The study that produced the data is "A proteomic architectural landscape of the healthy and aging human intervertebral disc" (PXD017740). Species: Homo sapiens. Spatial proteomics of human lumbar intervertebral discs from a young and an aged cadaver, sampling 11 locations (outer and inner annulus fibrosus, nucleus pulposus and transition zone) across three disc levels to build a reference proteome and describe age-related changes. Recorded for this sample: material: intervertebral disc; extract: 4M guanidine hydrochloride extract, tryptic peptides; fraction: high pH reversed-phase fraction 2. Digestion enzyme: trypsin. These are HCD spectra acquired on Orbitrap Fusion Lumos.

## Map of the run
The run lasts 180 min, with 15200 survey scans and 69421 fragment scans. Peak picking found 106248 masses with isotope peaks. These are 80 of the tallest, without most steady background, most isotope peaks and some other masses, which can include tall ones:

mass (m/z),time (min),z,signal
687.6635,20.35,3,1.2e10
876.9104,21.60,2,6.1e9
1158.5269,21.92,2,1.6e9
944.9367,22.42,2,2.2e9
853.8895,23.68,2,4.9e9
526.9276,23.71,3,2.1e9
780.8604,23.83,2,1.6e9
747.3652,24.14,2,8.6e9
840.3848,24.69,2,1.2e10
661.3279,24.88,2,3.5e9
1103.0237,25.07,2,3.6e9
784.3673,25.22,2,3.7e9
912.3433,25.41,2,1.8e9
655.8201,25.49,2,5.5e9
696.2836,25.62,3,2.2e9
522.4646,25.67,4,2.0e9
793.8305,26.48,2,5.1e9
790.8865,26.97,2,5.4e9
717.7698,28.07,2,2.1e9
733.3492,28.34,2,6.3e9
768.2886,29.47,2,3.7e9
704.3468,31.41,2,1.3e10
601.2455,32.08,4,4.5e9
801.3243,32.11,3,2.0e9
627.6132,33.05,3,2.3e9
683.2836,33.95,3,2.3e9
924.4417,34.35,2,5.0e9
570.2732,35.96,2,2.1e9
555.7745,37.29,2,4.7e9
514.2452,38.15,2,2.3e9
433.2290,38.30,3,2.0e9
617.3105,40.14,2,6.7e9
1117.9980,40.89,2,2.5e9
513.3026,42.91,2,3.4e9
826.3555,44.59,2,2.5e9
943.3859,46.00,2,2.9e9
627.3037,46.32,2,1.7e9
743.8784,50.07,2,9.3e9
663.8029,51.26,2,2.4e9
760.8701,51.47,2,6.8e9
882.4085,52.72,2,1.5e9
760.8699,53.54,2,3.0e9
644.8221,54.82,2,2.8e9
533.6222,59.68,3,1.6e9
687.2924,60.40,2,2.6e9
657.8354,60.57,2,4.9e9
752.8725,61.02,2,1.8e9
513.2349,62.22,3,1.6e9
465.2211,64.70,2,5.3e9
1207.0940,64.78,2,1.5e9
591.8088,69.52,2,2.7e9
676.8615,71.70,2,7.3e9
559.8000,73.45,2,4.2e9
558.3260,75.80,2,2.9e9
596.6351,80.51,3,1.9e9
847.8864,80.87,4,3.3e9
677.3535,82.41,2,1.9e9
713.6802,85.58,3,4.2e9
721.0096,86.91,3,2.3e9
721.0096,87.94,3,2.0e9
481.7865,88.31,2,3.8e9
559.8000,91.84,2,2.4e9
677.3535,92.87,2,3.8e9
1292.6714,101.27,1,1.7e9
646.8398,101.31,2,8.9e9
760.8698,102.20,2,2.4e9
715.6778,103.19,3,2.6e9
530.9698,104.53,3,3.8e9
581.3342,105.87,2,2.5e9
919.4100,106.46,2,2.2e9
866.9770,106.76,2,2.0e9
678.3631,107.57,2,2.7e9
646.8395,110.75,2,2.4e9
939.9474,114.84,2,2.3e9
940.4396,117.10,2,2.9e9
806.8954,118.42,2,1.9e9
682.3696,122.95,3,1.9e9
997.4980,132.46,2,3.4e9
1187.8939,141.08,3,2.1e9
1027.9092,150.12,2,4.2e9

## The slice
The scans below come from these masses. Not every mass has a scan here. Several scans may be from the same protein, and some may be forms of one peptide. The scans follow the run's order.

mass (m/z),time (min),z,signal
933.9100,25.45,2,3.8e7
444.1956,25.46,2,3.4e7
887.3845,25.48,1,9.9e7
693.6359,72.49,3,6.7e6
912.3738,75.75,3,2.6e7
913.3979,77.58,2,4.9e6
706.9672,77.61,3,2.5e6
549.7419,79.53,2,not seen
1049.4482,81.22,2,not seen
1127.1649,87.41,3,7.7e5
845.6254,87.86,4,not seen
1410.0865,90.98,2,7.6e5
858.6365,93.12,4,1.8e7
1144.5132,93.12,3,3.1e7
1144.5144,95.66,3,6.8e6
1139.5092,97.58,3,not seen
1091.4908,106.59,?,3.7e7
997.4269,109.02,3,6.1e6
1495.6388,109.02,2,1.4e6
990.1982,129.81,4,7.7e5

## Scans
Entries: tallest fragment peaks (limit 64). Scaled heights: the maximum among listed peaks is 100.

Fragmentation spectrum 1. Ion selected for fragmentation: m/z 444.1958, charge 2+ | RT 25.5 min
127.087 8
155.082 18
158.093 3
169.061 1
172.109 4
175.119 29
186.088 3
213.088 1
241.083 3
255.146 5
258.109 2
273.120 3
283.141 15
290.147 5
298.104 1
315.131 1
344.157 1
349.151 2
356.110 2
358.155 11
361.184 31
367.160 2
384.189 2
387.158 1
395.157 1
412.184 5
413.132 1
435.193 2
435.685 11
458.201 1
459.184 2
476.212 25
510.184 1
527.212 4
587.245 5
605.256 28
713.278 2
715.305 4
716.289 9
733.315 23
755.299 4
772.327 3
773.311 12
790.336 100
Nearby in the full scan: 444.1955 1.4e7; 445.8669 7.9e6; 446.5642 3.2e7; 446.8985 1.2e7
Likeliest peptide: PGQEDADR - 0.99
Source protein: Cartilage oligomeric matrix protein (COMP, P49747)
Explained peaks: 127.09 (a2), 155.08 (b2), 158.09 (y1-NH3), 175.12 (y1), 186.09 (GQ internal), 255.15 (a3), 258.11 (QE internal), 273.12 (y2-NH3), 283.14 (b3), 290.15 (y2), 315.13 (GQE internal), 344.16 (y3-NH3), 358.16 (y6-H2O 2+), 361.18 (y3), 367.16 (y6 2+), 384.19 (a4), 387.16 (y7-NH3 2+), 395.16 (b4-NH3), 412.18 (b4), 435.19 (precursor-H2O 2+), 435.69 (precursor-NH3 2+), 458.20 (y4-H2O), 459.18 (y4-NH3), 476.21 (y4), 510.18 (b5-NH3), 527.21 (b5), 587.25 (y5-H2O), 605.26 (y5), 713.28 (b7), 715.31 (y6-H2O), 716.29 (y6-NH3), 733.32 (y6), 772.33 (y7-H2O), 773.31 (y7-NH3), 790.34 (y7)

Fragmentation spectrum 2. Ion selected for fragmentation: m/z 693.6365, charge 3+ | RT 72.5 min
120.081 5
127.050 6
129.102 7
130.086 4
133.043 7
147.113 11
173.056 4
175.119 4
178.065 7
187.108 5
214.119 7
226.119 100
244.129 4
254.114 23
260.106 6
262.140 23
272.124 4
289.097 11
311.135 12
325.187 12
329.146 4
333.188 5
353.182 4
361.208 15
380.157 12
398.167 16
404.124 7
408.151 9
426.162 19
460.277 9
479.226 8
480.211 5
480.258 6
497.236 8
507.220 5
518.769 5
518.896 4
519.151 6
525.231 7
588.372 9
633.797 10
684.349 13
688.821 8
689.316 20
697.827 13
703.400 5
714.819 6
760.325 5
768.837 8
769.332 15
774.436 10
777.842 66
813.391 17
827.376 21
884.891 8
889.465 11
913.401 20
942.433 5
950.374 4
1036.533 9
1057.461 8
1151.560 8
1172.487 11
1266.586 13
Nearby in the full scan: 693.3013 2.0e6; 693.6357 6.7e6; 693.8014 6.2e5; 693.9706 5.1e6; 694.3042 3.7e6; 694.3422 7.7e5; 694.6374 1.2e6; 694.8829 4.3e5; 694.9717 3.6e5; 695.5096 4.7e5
Likeliest peptide: D(-h2o)GVGDVC(cam)QDDFDADKVVDK - 0.85
Source protein: Cartilage oligomeric matrix protein (COMP, P49747)
Explained peaks: 120.08 (immonium F), 127.05 (a2), 129.10 (y1-H2O), 130.09 (y1-NH3), 133.04 (immonium C(cam)), 147.11 (y1), 173.06 (GD internal), 214.12 (GVG internal), 226.12 (a3), 244.13 (y2-H2O), 254.11 (b3), 260.11 (VC(cam) internal), 262.14 (y2), 272.12 (VGD internal), 289.10 (C(cam)Q internal), 311.14 (b4), 329.15 (GVGD internal), 361.21 (y3), 398.17 (a5), 404.12 (C(cam)QD internal), 408.15 (b5-H2O), 426.16 (b5), 460.28 (y4), 497.24 (a6), 507.22 (b6-H2O), 518.77 (y9 2+), 519.15 (C(cam)QDD internal), 525.23 (b6), 588.37 (y5), 633.80 (y11 2+), 688.82 (y12-H2O 2+), 689.32 (y12-NH3 2+), 697.83 (y12 2+), 703.40 (y6), 768.84 (y13-H2O 2+), 769.33 (y13-NH3 2+), 774.44 (y7), 777.84 (y13 2+), 827.38 (y14 2+), 884.89 (y15 2+), 889.47 (y8), 913.40 (y16 2+), 1036.53 (y9), 1151.56 (y10), 1266.59 (y11)

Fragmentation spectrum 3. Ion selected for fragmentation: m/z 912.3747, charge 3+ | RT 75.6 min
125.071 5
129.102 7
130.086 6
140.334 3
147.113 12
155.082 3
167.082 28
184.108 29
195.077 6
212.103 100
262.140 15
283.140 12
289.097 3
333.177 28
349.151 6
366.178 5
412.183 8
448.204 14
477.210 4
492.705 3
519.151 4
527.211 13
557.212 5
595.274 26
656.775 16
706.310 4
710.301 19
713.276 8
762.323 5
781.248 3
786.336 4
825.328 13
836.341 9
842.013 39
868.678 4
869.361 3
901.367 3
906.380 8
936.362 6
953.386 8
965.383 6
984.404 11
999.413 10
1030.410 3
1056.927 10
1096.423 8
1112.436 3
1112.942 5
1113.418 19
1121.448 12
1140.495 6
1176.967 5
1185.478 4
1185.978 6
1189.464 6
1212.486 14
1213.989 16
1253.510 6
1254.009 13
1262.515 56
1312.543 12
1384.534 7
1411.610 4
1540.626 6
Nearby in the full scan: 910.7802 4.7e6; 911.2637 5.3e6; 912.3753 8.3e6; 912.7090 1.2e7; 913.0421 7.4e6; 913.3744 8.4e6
Likeliest peptide: PNPGQEDADRDGVGDVC(cam)QDDFDADK - 0.99
Source protein: Cartilage oligomeric matrix protein (COMP, P49747)
Explained peaks: 129.10 (y1-H2O), 130.09 (y1-NH3), 147.11 (y1), 155.08 (PG internal), 184.11 (a2), 195.08 (b2-NH3), 212.10 (b2), 262.14 (y2), 283.14 (PGQ internal), 289.10 (C(cam)Q internal), 333.18 (y3), 349.15 (b4-NH3), 366.18 (b4), 412.18 (PGQE internal), 448.20 (y4), 477.21 (b5-NH3), 519.15 (C(cam)QDD internal), 527.21 (PGQED internal), 557.21 (y9 2+), 595.27 (y5), 710.30 (y6), 762.32 (b15 2+), 825.33 (y7), 842.01 (y23 3+), 906.38 (y16 2+), 936.36 (y8-NH3), 953.39 (y8), 999.41 (y18 2+), 1056.93 (y19 2+), 1112.44 (y20-H2O 2+), 1112.94 (y20-NH3 2+), 1113.42 (y9), 1121.45 (y20 2+), 1176.97 (y21-NH3 2+), 1185.48 (y21 2+), 1185.98 (y21 2+ 13C), 1212.49 (y10), 1213.99 (y22 2+), 1253.51 (y23-H2O 2+), 1254.01 (y23-NH3 2+), 1262.52 (y23 2+), 1384.53 (y12), 1540.63 (y14)

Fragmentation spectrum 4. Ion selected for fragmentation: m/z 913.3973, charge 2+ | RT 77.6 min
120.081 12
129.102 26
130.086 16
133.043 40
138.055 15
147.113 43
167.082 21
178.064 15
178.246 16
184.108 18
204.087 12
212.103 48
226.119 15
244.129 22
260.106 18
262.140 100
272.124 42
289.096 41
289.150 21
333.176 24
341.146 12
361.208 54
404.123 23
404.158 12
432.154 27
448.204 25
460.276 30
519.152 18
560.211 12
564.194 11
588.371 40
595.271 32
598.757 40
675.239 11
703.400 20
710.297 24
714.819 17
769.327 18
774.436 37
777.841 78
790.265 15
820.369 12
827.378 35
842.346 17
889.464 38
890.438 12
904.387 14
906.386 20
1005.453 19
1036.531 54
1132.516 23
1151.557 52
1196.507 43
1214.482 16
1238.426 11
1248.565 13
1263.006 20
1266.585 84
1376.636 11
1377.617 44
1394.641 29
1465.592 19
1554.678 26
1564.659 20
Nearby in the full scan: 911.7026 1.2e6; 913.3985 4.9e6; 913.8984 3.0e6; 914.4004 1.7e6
Compared with scan 2, this peptide measures about 253.11 Da lighter. The peaks in common include that scan's y6, y7, y8, y9, y10, y11, y13 2+ and y14 2+. Shifted by that mass: that scan's b6 to 272.12 (b3 here).
Likeliest peptide: GDVC(cam)QDDFDADKVVDK - 0.99
Source protein: Cartilage oligomeric matrix protein (COMP, P49747)
Explained peaks: 120.08 (immonium F), 129.10 (y1-H2O), 130.09 (y1-NH3), 133.04 (immonium C(cam)), 147.11 (y1), 244.13 (a3), 260.11 (VC(cam) internal), 262.14 (y2), 272.12 (b3), 289.10 (C(cam)Q internal), 361.21 (y3), 404.12 (C(cam)QD internal), 404.16 (a4), 432.15 (b4), 460.28 (y4), 519.15 (C(cam)QDD internal), 560.21 (b5), 588.37 (y5), 675.24 (b6), 703.40 (y6), 769.33 (y13-NH3 2+), 774.44 (y7), 777.84 (y13 2+), 790.27 (b7), 827.38 (y14 2+), 889.46 (y8), 904.39 (precursor-H2O 2+), 1036.53 (y9), 1151.56 (y10), 1238.43 (b11), 1248.57 (y11-H2O), 1266.59 (y11), 1376.64 (y12-H2O), 1377.62 (y12-NH3), 1394.64 (y12), 1465.59 (b13), 1554.68 (y13), 1564.66 (b14)

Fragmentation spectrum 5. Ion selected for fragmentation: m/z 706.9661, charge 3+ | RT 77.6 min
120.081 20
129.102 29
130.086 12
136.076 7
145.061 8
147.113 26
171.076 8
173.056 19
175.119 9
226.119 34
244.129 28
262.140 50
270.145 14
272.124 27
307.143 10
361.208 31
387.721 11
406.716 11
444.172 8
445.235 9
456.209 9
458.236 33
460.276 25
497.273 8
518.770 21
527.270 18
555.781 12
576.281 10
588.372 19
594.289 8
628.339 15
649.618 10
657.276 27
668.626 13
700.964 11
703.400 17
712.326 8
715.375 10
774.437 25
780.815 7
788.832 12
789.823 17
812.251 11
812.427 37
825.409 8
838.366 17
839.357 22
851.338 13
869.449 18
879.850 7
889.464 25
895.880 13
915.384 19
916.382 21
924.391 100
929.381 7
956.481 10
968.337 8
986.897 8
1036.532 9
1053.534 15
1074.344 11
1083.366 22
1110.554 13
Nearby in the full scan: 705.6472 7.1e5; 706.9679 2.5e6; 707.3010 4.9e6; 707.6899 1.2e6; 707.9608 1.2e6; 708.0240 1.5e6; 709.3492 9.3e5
Compared with scan 2, the neutral mass is about 39.99 Da heavier. Recurring here: scan 2's y3, y4, y5, y6, y7, y8, y9 and y9 2+.
Likeliest peptide: DGVGDVC(cam)QDDFDADKVVDK + a sodium ion in place of a proton (+21.982 Da) (site open) - 0.90
Source protein: Cartilage oligomeric matrix protein (COMP, P49747)
Explained peaks: 120.08 (immonium F), 129.10 (y1-H2O), 130.09 (y1-NH3), 145.06 (a2), 147.11 (y1), 173.06 (b2), 244.13 (a3), 262.14 (y2), 272.12 (b3), 361.21 (y3), 387.72 (y7 2+), 444.17 (b5), 445.24 (y8 2+), 460.28 (y4), 518.77 (y9 2+), 576.28 (y10 2+), 588.37 (y5), 649.62 (y17 3+), 668.63 (y18 3+), 700.96 (precursor-H2O 3+), 703.40 (y6), 774.44 (y7), 788.83 (y13 2+), 838.37 (y14 2+), 879.85 (b16 2+), 889.46 (y8), 895.88 (y15 2+), 915.38 (y16-H2O 2+), 924.39 (y16 2+), 929.38 (b17 2+), 968.34 (b9), 986.90 (b18 2+), 1036.53 (y9), 1083.37 (b10)

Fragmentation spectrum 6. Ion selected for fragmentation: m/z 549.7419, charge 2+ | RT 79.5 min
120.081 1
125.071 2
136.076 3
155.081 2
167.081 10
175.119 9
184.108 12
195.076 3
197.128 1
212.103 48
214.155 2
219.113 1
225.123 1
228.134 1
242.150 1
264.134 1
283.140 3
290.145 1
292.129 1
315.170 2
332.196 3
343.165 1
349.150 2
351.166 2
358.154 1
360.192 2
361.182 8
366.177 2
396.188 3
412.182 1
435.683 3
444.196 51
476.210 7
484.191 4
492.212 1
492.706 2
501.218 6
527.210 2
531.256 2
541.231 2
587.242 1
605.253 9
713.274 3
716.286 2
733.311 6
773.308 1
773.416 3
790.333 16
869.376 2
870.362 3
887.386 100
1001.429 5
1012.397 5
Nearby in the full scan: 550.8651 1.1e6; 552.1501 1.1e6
Relative to scan 1, the neutral mass is about 211.09 Da heavier. Shared peaks include that scan's y1, y2, y3, y4, y5, y6 and y7. Moved by the same mass: scan 1's b2 to 366.18 (b4 here).
Likeliest peptide: PNPGQEDADR - 0.99
Source protein: Cartilage oligomeric matrix protein (COMP, P49747)
Explained peaks: 155.08 (PG internal), 175.12 (y1), 184.11 (a2), 195.08 (b2-NH3), 212.10 (b2), 283.14 (PGQ internal), 290.15 (y2), 292.13 (b3-NH3), 349.15 (b4-NH3), 358.15 (y6-H2O 2+), 361.18 (y3), 366.18 (b4), 412.18 (PGQE internal), 435.68 (y8-NH3 2+), 444.20 (y8 2+), 476.21 (y4), 492.21 (y9-H2O 2+), 492.71 (y9-NH3 2+), 501.22 (y9 2+), 527.21 (PGQED internal), 541.23 (precursor-NH3 2+), 587.24 (y5-H2O), 605.25 (y5), 716.29 (y6-NH3), 733.31 (y6), 773.31 (y7-NH3), 790.33 (y7), 869.38 (y8-H2O), 870.36 (y8-NH3), 887.39 (y8), 1001.43 (y9)

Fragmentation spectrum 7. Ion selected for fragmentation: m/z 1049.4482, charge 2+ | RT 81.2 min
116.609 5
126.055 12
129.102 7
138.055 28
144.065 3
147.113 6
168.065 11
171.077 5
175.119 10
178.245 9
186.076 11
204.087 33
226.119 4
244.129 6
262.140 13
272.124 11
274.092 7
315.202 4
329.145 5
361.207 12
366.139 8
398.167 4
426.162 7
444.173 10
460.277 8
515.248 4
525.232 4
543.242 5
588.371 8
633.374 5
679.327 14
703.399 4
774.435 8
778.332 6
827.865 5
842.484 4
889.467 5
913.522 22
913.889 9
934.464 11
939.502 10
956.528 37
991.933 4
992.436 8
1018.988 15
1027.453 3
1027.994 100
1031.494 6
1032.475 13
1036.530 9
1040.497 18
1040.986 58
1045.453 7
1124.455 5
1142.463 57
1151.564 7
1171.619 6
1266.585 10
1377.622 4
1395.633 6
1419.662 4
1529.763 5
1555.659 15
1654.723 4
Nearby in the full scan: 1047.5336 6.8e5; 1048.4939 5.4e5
Against scan 2, the neutral mass is about 18.99 Da heavier. Recurring here: that scan's y4, y5, y6, y7, y8, y9, y10 and y11.
Likeliest peptide: DGVGDVC(cam)Q(deam)DDFDADKVVDK - 0.99
Source protein: Cartilage oligomeric matrix protein (COMP, P49747)
Explained peaks: 129.10 (y1-H2O), 147.11 (y1), 244.13 (a3), 262.14 (y2), 272.12 (b3), 329.15 (b4), 361.21 (y3), 426.16 (b5-H2O), 444.17 (b5), 460.28 (y4), 515.25 (a6), 525.23 (b6-H2O), 543.24 (b6), 588.37 (y5), 703.40 (y6), 774.44 (y7), 778.33 (y13 2+), 827.87 (y14 2+), 889.47 (y8), 913.89 (y16 2+), 991.93 (y18 2+), 992.44 (y18 2+ 13C), 1036.53 (y9), 1151.56 (y10), 1266.59 (y11), 1377.62 (y12-H2O), 1395.63 (y12), 1555.66 (y13), 1654.72 (y14)

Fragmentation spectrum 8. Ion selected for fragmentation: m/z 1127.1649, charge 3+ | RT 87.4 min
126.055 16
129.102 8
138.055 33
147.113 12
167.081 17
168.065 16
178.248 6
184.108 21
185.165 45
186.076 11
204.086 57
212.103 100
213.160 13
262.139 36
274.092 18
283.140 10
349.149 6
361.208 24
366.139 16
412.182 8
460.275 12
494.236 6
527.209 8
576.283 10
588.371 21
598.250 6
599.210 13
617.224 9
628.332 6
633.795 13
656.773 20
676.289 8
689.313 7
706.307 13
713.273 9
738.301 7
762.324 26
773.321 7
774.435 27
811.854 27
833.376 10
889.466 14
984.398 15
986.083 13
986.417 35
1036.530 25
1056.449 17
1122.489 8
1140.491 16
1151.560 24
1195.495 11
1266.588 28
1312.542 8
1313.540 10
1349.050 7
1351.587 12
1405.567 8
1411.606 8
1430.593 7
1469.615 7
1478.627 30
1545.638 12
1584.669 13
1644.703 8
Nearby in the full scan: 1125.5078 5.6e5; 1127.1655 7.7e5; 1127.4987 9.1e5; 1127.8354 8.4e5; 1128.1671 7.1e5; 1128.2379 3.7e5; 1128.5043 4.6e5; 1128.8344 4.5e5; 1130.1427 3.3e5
Compared with scan 4, this peptide measures about 1553.69 Da heavier. Recurring here: that scan's y3, y4, y5, y7, y8, y9, y10 and y11.
Likeliest peptide: LVPNPGQEDADRDGVGDVC(triox)QDDFDADKVVDK - 0.85
Source protein: Cartilage oligomeric matrix protein (COMP, P49747)
Explained peaks: 129.10 (y1-H2O), 147.11 (y1), 185.17 (a2), 213.16 (b2), 262.14 (y2), 283.14 (PGQ internal), 361.21 (y3), 412.18 (PGQE internal), 460.28 (y4), 494.24 (PNPGQ internal), 527.21 (PGQED internal), 576.28 (y10 2+), 588.37 (y5), 598.25 (PGQEDA internal), 633.80 (y11 2+), 689.31 (y12-NH3 2+), 773.32 (y13 2+), 774.44 (y7), 889.47 (y8), 1036.53 (y9), 1056.45 (y29 3+), 1122.49 (y20 2+), 1151.56 (y10), 1266.59 (y11), 1469.62 (y27-H2O 2+), 1478.63 (y27 2+), 1545.64 (y13), 1644.70 (y14)

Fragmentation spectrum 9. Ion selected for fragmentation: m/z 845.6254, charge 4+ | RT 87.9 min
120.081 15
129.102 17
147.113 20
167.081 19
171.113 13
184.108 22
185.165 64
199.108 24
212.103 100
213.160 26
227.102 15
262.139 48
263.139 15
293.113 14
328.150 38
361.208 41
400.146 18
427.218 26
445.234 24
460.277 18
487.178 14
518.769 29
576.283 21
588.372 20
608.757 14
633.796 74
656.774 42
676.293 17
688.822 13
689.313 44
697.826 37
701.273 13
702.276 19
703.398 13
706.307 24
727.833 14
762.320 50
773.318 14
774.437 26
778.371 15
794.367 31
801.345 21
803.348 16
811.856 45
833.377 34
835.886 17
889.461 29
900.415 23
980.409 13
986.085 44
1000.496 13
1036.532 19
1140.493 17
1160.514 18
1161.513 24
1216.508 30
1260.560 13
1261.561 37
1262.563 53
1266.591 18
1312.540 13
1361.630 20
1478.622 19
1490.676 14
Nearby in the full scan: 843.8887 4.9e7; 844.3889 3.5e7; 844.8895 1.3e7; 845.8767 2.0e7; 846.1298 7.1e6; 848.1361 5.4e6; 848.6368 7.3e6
The same neutral mass as scan 8, at another charge and at about the same time. Shared peaks include scan 8's y7, y8, y9, y10 2+, y11, y11 2+, y13 2+ and y27 2+.
Likeliest peptide: LVPNPGQEDADRDGVGDVC(triox)QDDFDADKVVDK - 0.85
Source protein: Cartilage oligomeric matrix protein (COMP, P49747)
Explained peaks: 120.08 (immonium F), 129.10 (y1-H2O), 147.11 (y1), 184.11 (PN-CO internal), 185.17 (a2), 212.10 (PN internal), 213.16 (b2), 262.14 (y2), 361.21 (y3), 445.23 (y8 2+), 460.28 (y4), 518.77 (y9 2+), 576.28 (y10 2+), 588.37 (y5), 633.80 (y11 2+), 688.82 (y12-H2O 2+), 689.31 (y12-NH3 2+), 697.83 (y12 2+), 703.40 (y6), 773.32 (y13 2+), 774.44 (y7), 889.46 (y8), 986.09 (y27 3+), 1036.53 (y9), 1266.59 (y11), 1478.62 (y27 2+)

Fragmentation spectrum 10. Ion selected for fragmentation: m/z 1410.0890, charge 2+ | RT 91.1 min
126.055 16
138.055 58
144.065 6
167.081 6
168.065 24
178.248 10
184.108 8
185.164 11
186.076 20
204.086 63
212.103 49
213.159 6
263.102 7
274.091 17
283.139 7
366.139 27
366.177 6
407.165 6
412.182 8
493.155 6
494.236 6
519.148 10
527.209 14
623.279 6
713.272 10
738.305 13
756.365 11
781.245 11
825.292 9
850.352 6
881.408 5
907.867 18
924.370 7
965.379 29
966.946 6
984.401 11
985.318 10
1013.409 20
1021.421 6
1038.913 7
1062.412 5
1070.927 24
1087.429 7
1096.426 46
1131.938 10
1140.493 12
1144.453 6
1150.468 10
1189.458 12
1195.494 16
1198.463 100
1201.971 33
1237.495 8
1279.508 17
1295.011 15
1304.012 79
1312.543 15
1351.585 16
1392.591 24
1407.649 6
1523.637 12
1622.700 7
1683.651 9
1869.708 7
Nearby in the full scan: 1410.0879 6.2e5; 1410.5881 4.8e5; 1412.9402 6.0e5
Compared with scan 8, this peptide measures about 560.31 Da lighter. Shared peaks include that scan's b2. Shifted by that mass, divided by the ion's charge: that scan's y13 to 985.32 (y8 here), y27 2+ to 1198.46 (y22 2+ here).
Likeliest peptide: LVPNPGQEDADRDGVGDVC(cam)QDDFDAD - 0.85
Source protein: Cartilage oligomeric matrix protein (COMP, P49747)
Explained peaks: 185.16 (a2), 213.16 (b2), 283.14 (PGQ internal), 366.18 (PNPG internal), 412.18 (PGQE internal), 493.16 (DDFD internal), 494.24 (PNPGQ internal), 519.15 (C(cam)QDD internal), 527.21 (PGQED internal), 623.28 (PNPGQE internal), 825.29 (y7), 985.32 (y8), 1189.46 (y22-H2O 2+), 1198.46 (y22 2+), 1295.01 (y24-H2O 2+), 1304.01 (y24 2+), 1407.65 (b13), 1683.65 (y15), 1869.71 (y17)

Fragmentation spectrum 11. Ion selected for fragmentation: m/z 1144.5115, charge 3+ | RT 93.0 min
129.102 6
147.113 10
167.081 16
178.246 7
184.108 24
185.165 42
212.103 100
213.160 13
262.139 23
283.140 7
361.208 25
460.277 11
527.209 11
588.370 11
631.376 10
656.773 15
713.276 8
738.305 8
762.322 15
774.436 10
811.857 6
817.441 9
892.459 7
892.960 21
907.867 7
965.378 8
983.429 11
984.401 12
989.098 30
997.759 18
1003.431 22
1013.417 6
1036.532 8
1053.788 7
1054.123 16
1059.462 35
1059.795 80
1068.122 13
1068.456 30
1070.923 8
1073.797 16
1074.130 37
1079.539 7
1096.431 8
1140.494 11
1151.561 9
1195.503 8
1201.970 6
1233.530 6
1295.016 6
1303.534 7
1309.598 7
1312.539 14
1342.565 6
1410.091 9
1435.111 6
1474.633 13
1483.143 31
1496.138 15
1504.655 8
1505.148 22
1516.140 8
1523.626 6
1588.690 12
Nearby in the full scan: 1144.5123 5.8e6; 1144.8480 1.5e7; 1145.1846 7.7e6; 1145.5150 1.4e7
Likeliest peptide: (carb)-LVPNPGQEDADRDGVGDVC(cam)QDDFDADKVVDK - 0.15 or LVPNPGQEDADRDGVGDVC(cam)QDDFDADK(carb)VVDK - 0.10
Source protein: Cartilage oligomeric matrix protein (COMP, P49747), if the peptide is right
Explained peaks, assuming the first: 129.10 (a1), 147.11 (y1), 262.14 (y2), 361.21 (y3), 460.28 (y4), 588.37 (y5), 774.44 (y7), 1036.53 (y9), 1059.46 (y29 3+), 1059.80 (y29 3+ 13C), 1151.56 (y10), 1474.63 (y27-NH3 2+), 1483.14 (y27 2+), 1588.69 (y29 2+)

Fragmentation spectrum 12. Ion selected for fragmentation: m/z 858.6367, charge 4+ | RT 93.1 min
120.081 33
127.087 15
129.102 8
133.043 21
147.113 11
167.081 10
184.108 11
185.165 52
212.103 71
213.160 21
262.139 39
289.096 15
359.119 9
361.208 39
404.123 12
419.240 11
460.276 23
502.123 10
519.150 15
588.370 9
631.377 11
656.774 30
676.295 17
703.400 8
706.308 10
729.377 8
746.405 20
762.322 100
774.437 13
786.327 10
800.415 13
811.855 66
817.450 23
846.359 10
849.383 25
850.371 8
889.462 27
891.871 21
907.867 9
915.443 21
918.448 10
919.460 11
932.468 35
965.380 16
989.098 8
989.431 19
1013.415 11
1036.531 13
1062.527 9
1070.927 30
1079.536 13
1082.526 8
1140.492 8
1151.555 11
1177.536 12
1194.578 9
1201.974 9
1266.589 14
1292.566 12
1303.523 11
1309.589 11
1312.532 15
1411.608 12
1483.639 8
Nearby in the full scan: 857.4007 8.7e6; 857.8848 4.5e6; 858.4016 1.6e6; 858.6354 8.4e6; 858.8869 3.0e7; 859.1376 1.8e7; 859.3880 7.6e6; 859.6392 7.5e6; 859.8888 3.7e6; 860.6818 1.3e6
Likeliest peptide: none found

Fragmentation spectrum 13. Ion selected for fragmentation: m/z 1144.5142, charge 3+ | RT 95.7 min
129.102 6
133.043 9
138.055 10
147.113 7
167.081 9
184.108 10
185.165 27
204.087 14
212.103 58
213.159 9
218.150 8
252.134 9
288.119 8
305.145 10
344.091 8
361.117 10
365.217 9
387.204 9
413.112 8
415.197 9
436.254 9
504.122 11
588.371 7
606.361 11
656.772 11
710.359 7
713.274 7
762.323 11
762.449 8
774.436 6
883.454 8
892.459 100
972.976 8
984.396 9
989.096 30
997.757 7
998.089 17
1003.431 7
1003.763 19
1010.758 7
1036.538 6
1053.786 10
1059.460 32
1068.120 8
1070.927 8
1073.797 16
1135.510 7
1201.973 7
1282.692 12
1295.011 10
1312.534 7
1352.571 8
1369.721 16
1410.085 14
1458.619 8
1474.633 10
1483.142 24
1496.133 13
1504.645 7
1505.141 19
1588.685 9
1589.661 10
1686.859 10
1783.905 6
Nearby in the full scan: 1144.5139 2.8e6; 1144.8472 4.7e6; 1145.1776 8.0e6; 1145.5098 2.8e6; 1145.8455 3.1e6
Likeliest peptide: unassigned

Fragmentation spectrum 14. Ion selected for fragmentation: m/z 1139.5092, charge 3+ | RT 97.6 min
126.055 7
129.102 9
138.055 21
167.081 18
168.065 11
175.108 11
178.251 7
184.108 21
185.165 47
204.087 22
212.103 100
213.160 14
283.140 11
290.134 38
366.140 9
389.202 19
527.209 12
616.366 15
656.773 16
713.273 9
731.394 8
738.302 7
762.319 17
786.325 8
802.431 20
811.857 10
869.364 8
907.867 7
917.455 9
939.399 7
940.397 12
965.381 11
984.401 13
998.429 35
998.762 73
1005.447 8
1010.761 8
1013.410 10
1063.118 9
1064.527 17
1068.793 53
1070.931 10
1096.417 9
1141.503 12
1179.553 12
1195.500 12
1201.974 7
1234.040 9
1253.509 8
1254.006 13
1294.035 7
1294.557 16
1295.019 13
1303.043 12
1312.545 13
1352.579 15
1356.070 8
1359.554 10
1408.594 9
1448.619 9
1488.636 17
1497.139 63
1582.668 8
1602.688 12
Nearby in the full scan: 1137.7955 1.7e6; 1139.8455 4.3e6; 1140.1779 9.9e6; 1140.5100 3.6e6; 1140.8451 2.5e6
Likeliest peptide: unassigned

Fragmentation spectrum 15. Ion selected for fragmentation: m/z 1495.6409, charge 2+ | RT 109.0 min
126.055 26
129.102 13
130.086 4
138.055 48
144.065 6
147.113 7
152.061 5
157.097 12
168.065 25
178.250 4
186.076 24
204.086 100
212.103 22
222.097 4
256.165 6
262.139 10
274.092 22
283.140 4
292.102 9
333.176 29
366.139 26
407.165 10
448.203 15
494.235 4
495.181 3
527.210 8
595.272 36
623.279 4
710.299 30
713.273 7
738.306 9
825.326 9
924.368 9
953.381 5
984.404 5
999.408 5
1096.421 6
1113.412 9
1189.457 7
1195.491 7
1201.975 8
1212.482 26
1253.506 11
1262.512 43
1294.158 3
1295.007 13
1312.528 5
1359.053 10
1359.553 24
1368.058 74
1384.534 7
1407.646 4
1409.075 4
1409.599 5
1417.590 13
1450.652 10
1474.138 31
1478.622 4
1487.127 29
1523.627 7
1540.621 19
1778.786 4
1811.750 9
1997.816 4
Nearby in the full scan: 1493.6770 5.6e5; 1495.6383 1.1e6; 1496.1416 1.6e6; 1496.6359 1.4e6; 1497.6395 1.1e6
Against scan 3, the neutral mass is about 255.16 Da heavier. Recurring here: scan 3's y7, y8, y9, y10, y12, y14, y18 2+ and y23 2+.
Likeliest peptide: (carb)-LVPNPGQEDADRDGVGDVC(cam)QDDFDADK - 0.90
Source protein: Cartilage oligomeric matrix protein (COMP, P49747)
Explained peaks: 129.10 (a1), 130.09 (y1-NH3), 147.11 (y1), 157.10 (b1), 212.10 (PN internal), 256.17 (b2), 262.14 (y2), 283.14 (PGQ internal), 333.18 (y3), 448.20 (y4), 494.24 (PNPGQ internal), 527.21 (PGQED internal), 595.27 (y5), 623.28 (PNPGQE internal), 710.30 (y6), 825.33 (y7), 953.38 (y8), 999.41 (y18 2+), 1113.41 (y9), 1212.48 (y10), 1253.51 (y23-H2O 2+), 1262.51 (y23 2+), 1359.05 (y25-H2O 2+), 1359.55 (y25-NH3 2+), 1368.06 (y25 2+), 1384.53 (y12), 1409.08 (y26-NH3 2+), 1417.59 (y26 2+), 1450.65 (b13), 1487.13 (precursor-NH3 2+), 1540.62 (y14), 1778.79 (b17), 1811.75 (y16), 1997.82 (y18)

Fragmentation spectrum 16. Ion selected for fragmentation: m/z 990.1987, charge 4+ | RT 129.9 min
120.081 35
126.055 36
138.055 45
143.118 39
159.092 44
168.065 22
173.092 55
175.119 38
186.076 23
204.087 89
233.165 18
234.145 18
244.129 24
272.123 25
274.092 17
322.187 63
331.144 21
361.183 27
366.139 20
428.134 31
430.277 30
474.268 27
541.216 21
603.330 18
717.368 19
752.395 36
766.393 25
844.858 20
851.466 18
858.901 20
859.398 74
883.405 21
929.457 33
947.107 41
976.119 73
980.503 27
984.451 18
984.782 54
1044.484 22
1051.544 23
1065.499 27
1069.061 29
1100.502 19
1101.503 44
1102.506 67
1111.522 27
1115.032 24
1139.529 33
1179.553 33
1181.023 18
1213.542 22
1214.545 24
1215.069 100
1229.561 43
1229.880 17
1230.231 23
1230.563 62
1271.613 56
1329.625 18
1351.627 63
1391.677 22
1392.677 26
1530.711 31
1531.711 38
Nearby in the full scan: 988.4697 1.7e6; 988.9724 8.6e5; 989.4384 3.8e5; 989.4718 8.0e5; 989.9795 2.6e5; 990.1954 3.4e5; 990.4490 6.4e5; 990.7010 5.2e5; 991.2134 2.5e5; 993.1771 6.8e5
Likeliest peptide: DGVGDVC(cam)QDDFDADKVVDKIDVC(cam)PENAEVTLTDFR at M+1 - 0.85
Source protein: Cartilage oligomeric matrix protein (COMP, P49747)
Explained peaks: 120.08 (immonium F), 175.12 (y1), 244.13 (a3), 272.12 (b3), 322.19 (y2), 752.40 (y6), 851.47 (y7), 883.41 (y15 2+), 980.50 (y8), 1051.54 (y9), 1391.68 (y12), 1392.68 (y12 13C)

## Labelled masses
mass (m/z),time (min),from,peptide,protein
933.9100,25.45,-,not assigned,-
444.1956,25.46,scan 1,PGQEDADR,COMP
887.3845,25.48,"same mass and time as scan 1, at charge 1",PGQEDADR,COMP
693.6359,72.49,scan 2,D(-h2o)GVGDVC(cam)QDDFDADKVVDK,COMP
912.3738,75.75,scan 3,PNPGQEDADRDGVGDVC(cam)QDDFDADK,COMP
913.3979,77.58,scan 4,GDVC(cam)QDDFDADKVVDK,COMP
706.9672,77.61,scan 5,"DGVGDVC(cam)QDDFDADKVVDK, carrying a sodium ion in place of a proton (+21.982 Da) at an undetermined site",COMP
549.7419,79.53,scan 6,PNPGQEDADR,COMP
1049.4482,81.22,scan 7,DGVGDVC(cam)Q(deam)DDFDADKVVDK,COMP
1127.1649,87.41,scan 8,LVPNPGQEDADRDGVGDVC(triox)QDDFDADKVVDK,COMP
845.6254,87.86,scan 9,LVPNPGQEDADRDGVGDVC(triox)QDDFDADKVVDK,COMP
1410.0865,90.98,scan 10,LVPNPGQEDADRDGVGDVC(cam)QDDFDAD,COMP
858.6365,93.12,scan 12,not assigned,-
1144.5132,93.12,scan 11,(carb)-LVPNPGQEDADRDGVGDVC(cam)QDDFDADKVVDK (only a guess),"COMP, if the peptide is right"
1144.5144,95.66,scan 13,not assigned,-
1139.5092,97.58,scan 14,not assigned,-
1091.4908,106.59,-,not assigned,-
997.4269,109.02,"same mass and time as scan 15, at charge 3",(carb)-LVPNPGQEDADRDGVGDVC(cam)QDDFDADK,COMP
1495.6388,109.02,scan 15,(carb)-LVPNPGQEDADRDGVGDVC(cam)QDDFDADK,COMP
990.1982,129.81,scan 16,DGVGDVC(cam)QDDFDADKVVDKIDVC(cam)PENAEVTLTDFR at M+1,COMP

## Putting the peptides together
- Scans 1, 2, 3, 4, 5, 6, 7, 8, 9, 10, 15 and 16: 9 peptides of Cartilage oligomeric matrix protein (COMP, P49747). These scans cover residues 486-532 of its 757 residues. Scan 11 may belong here too.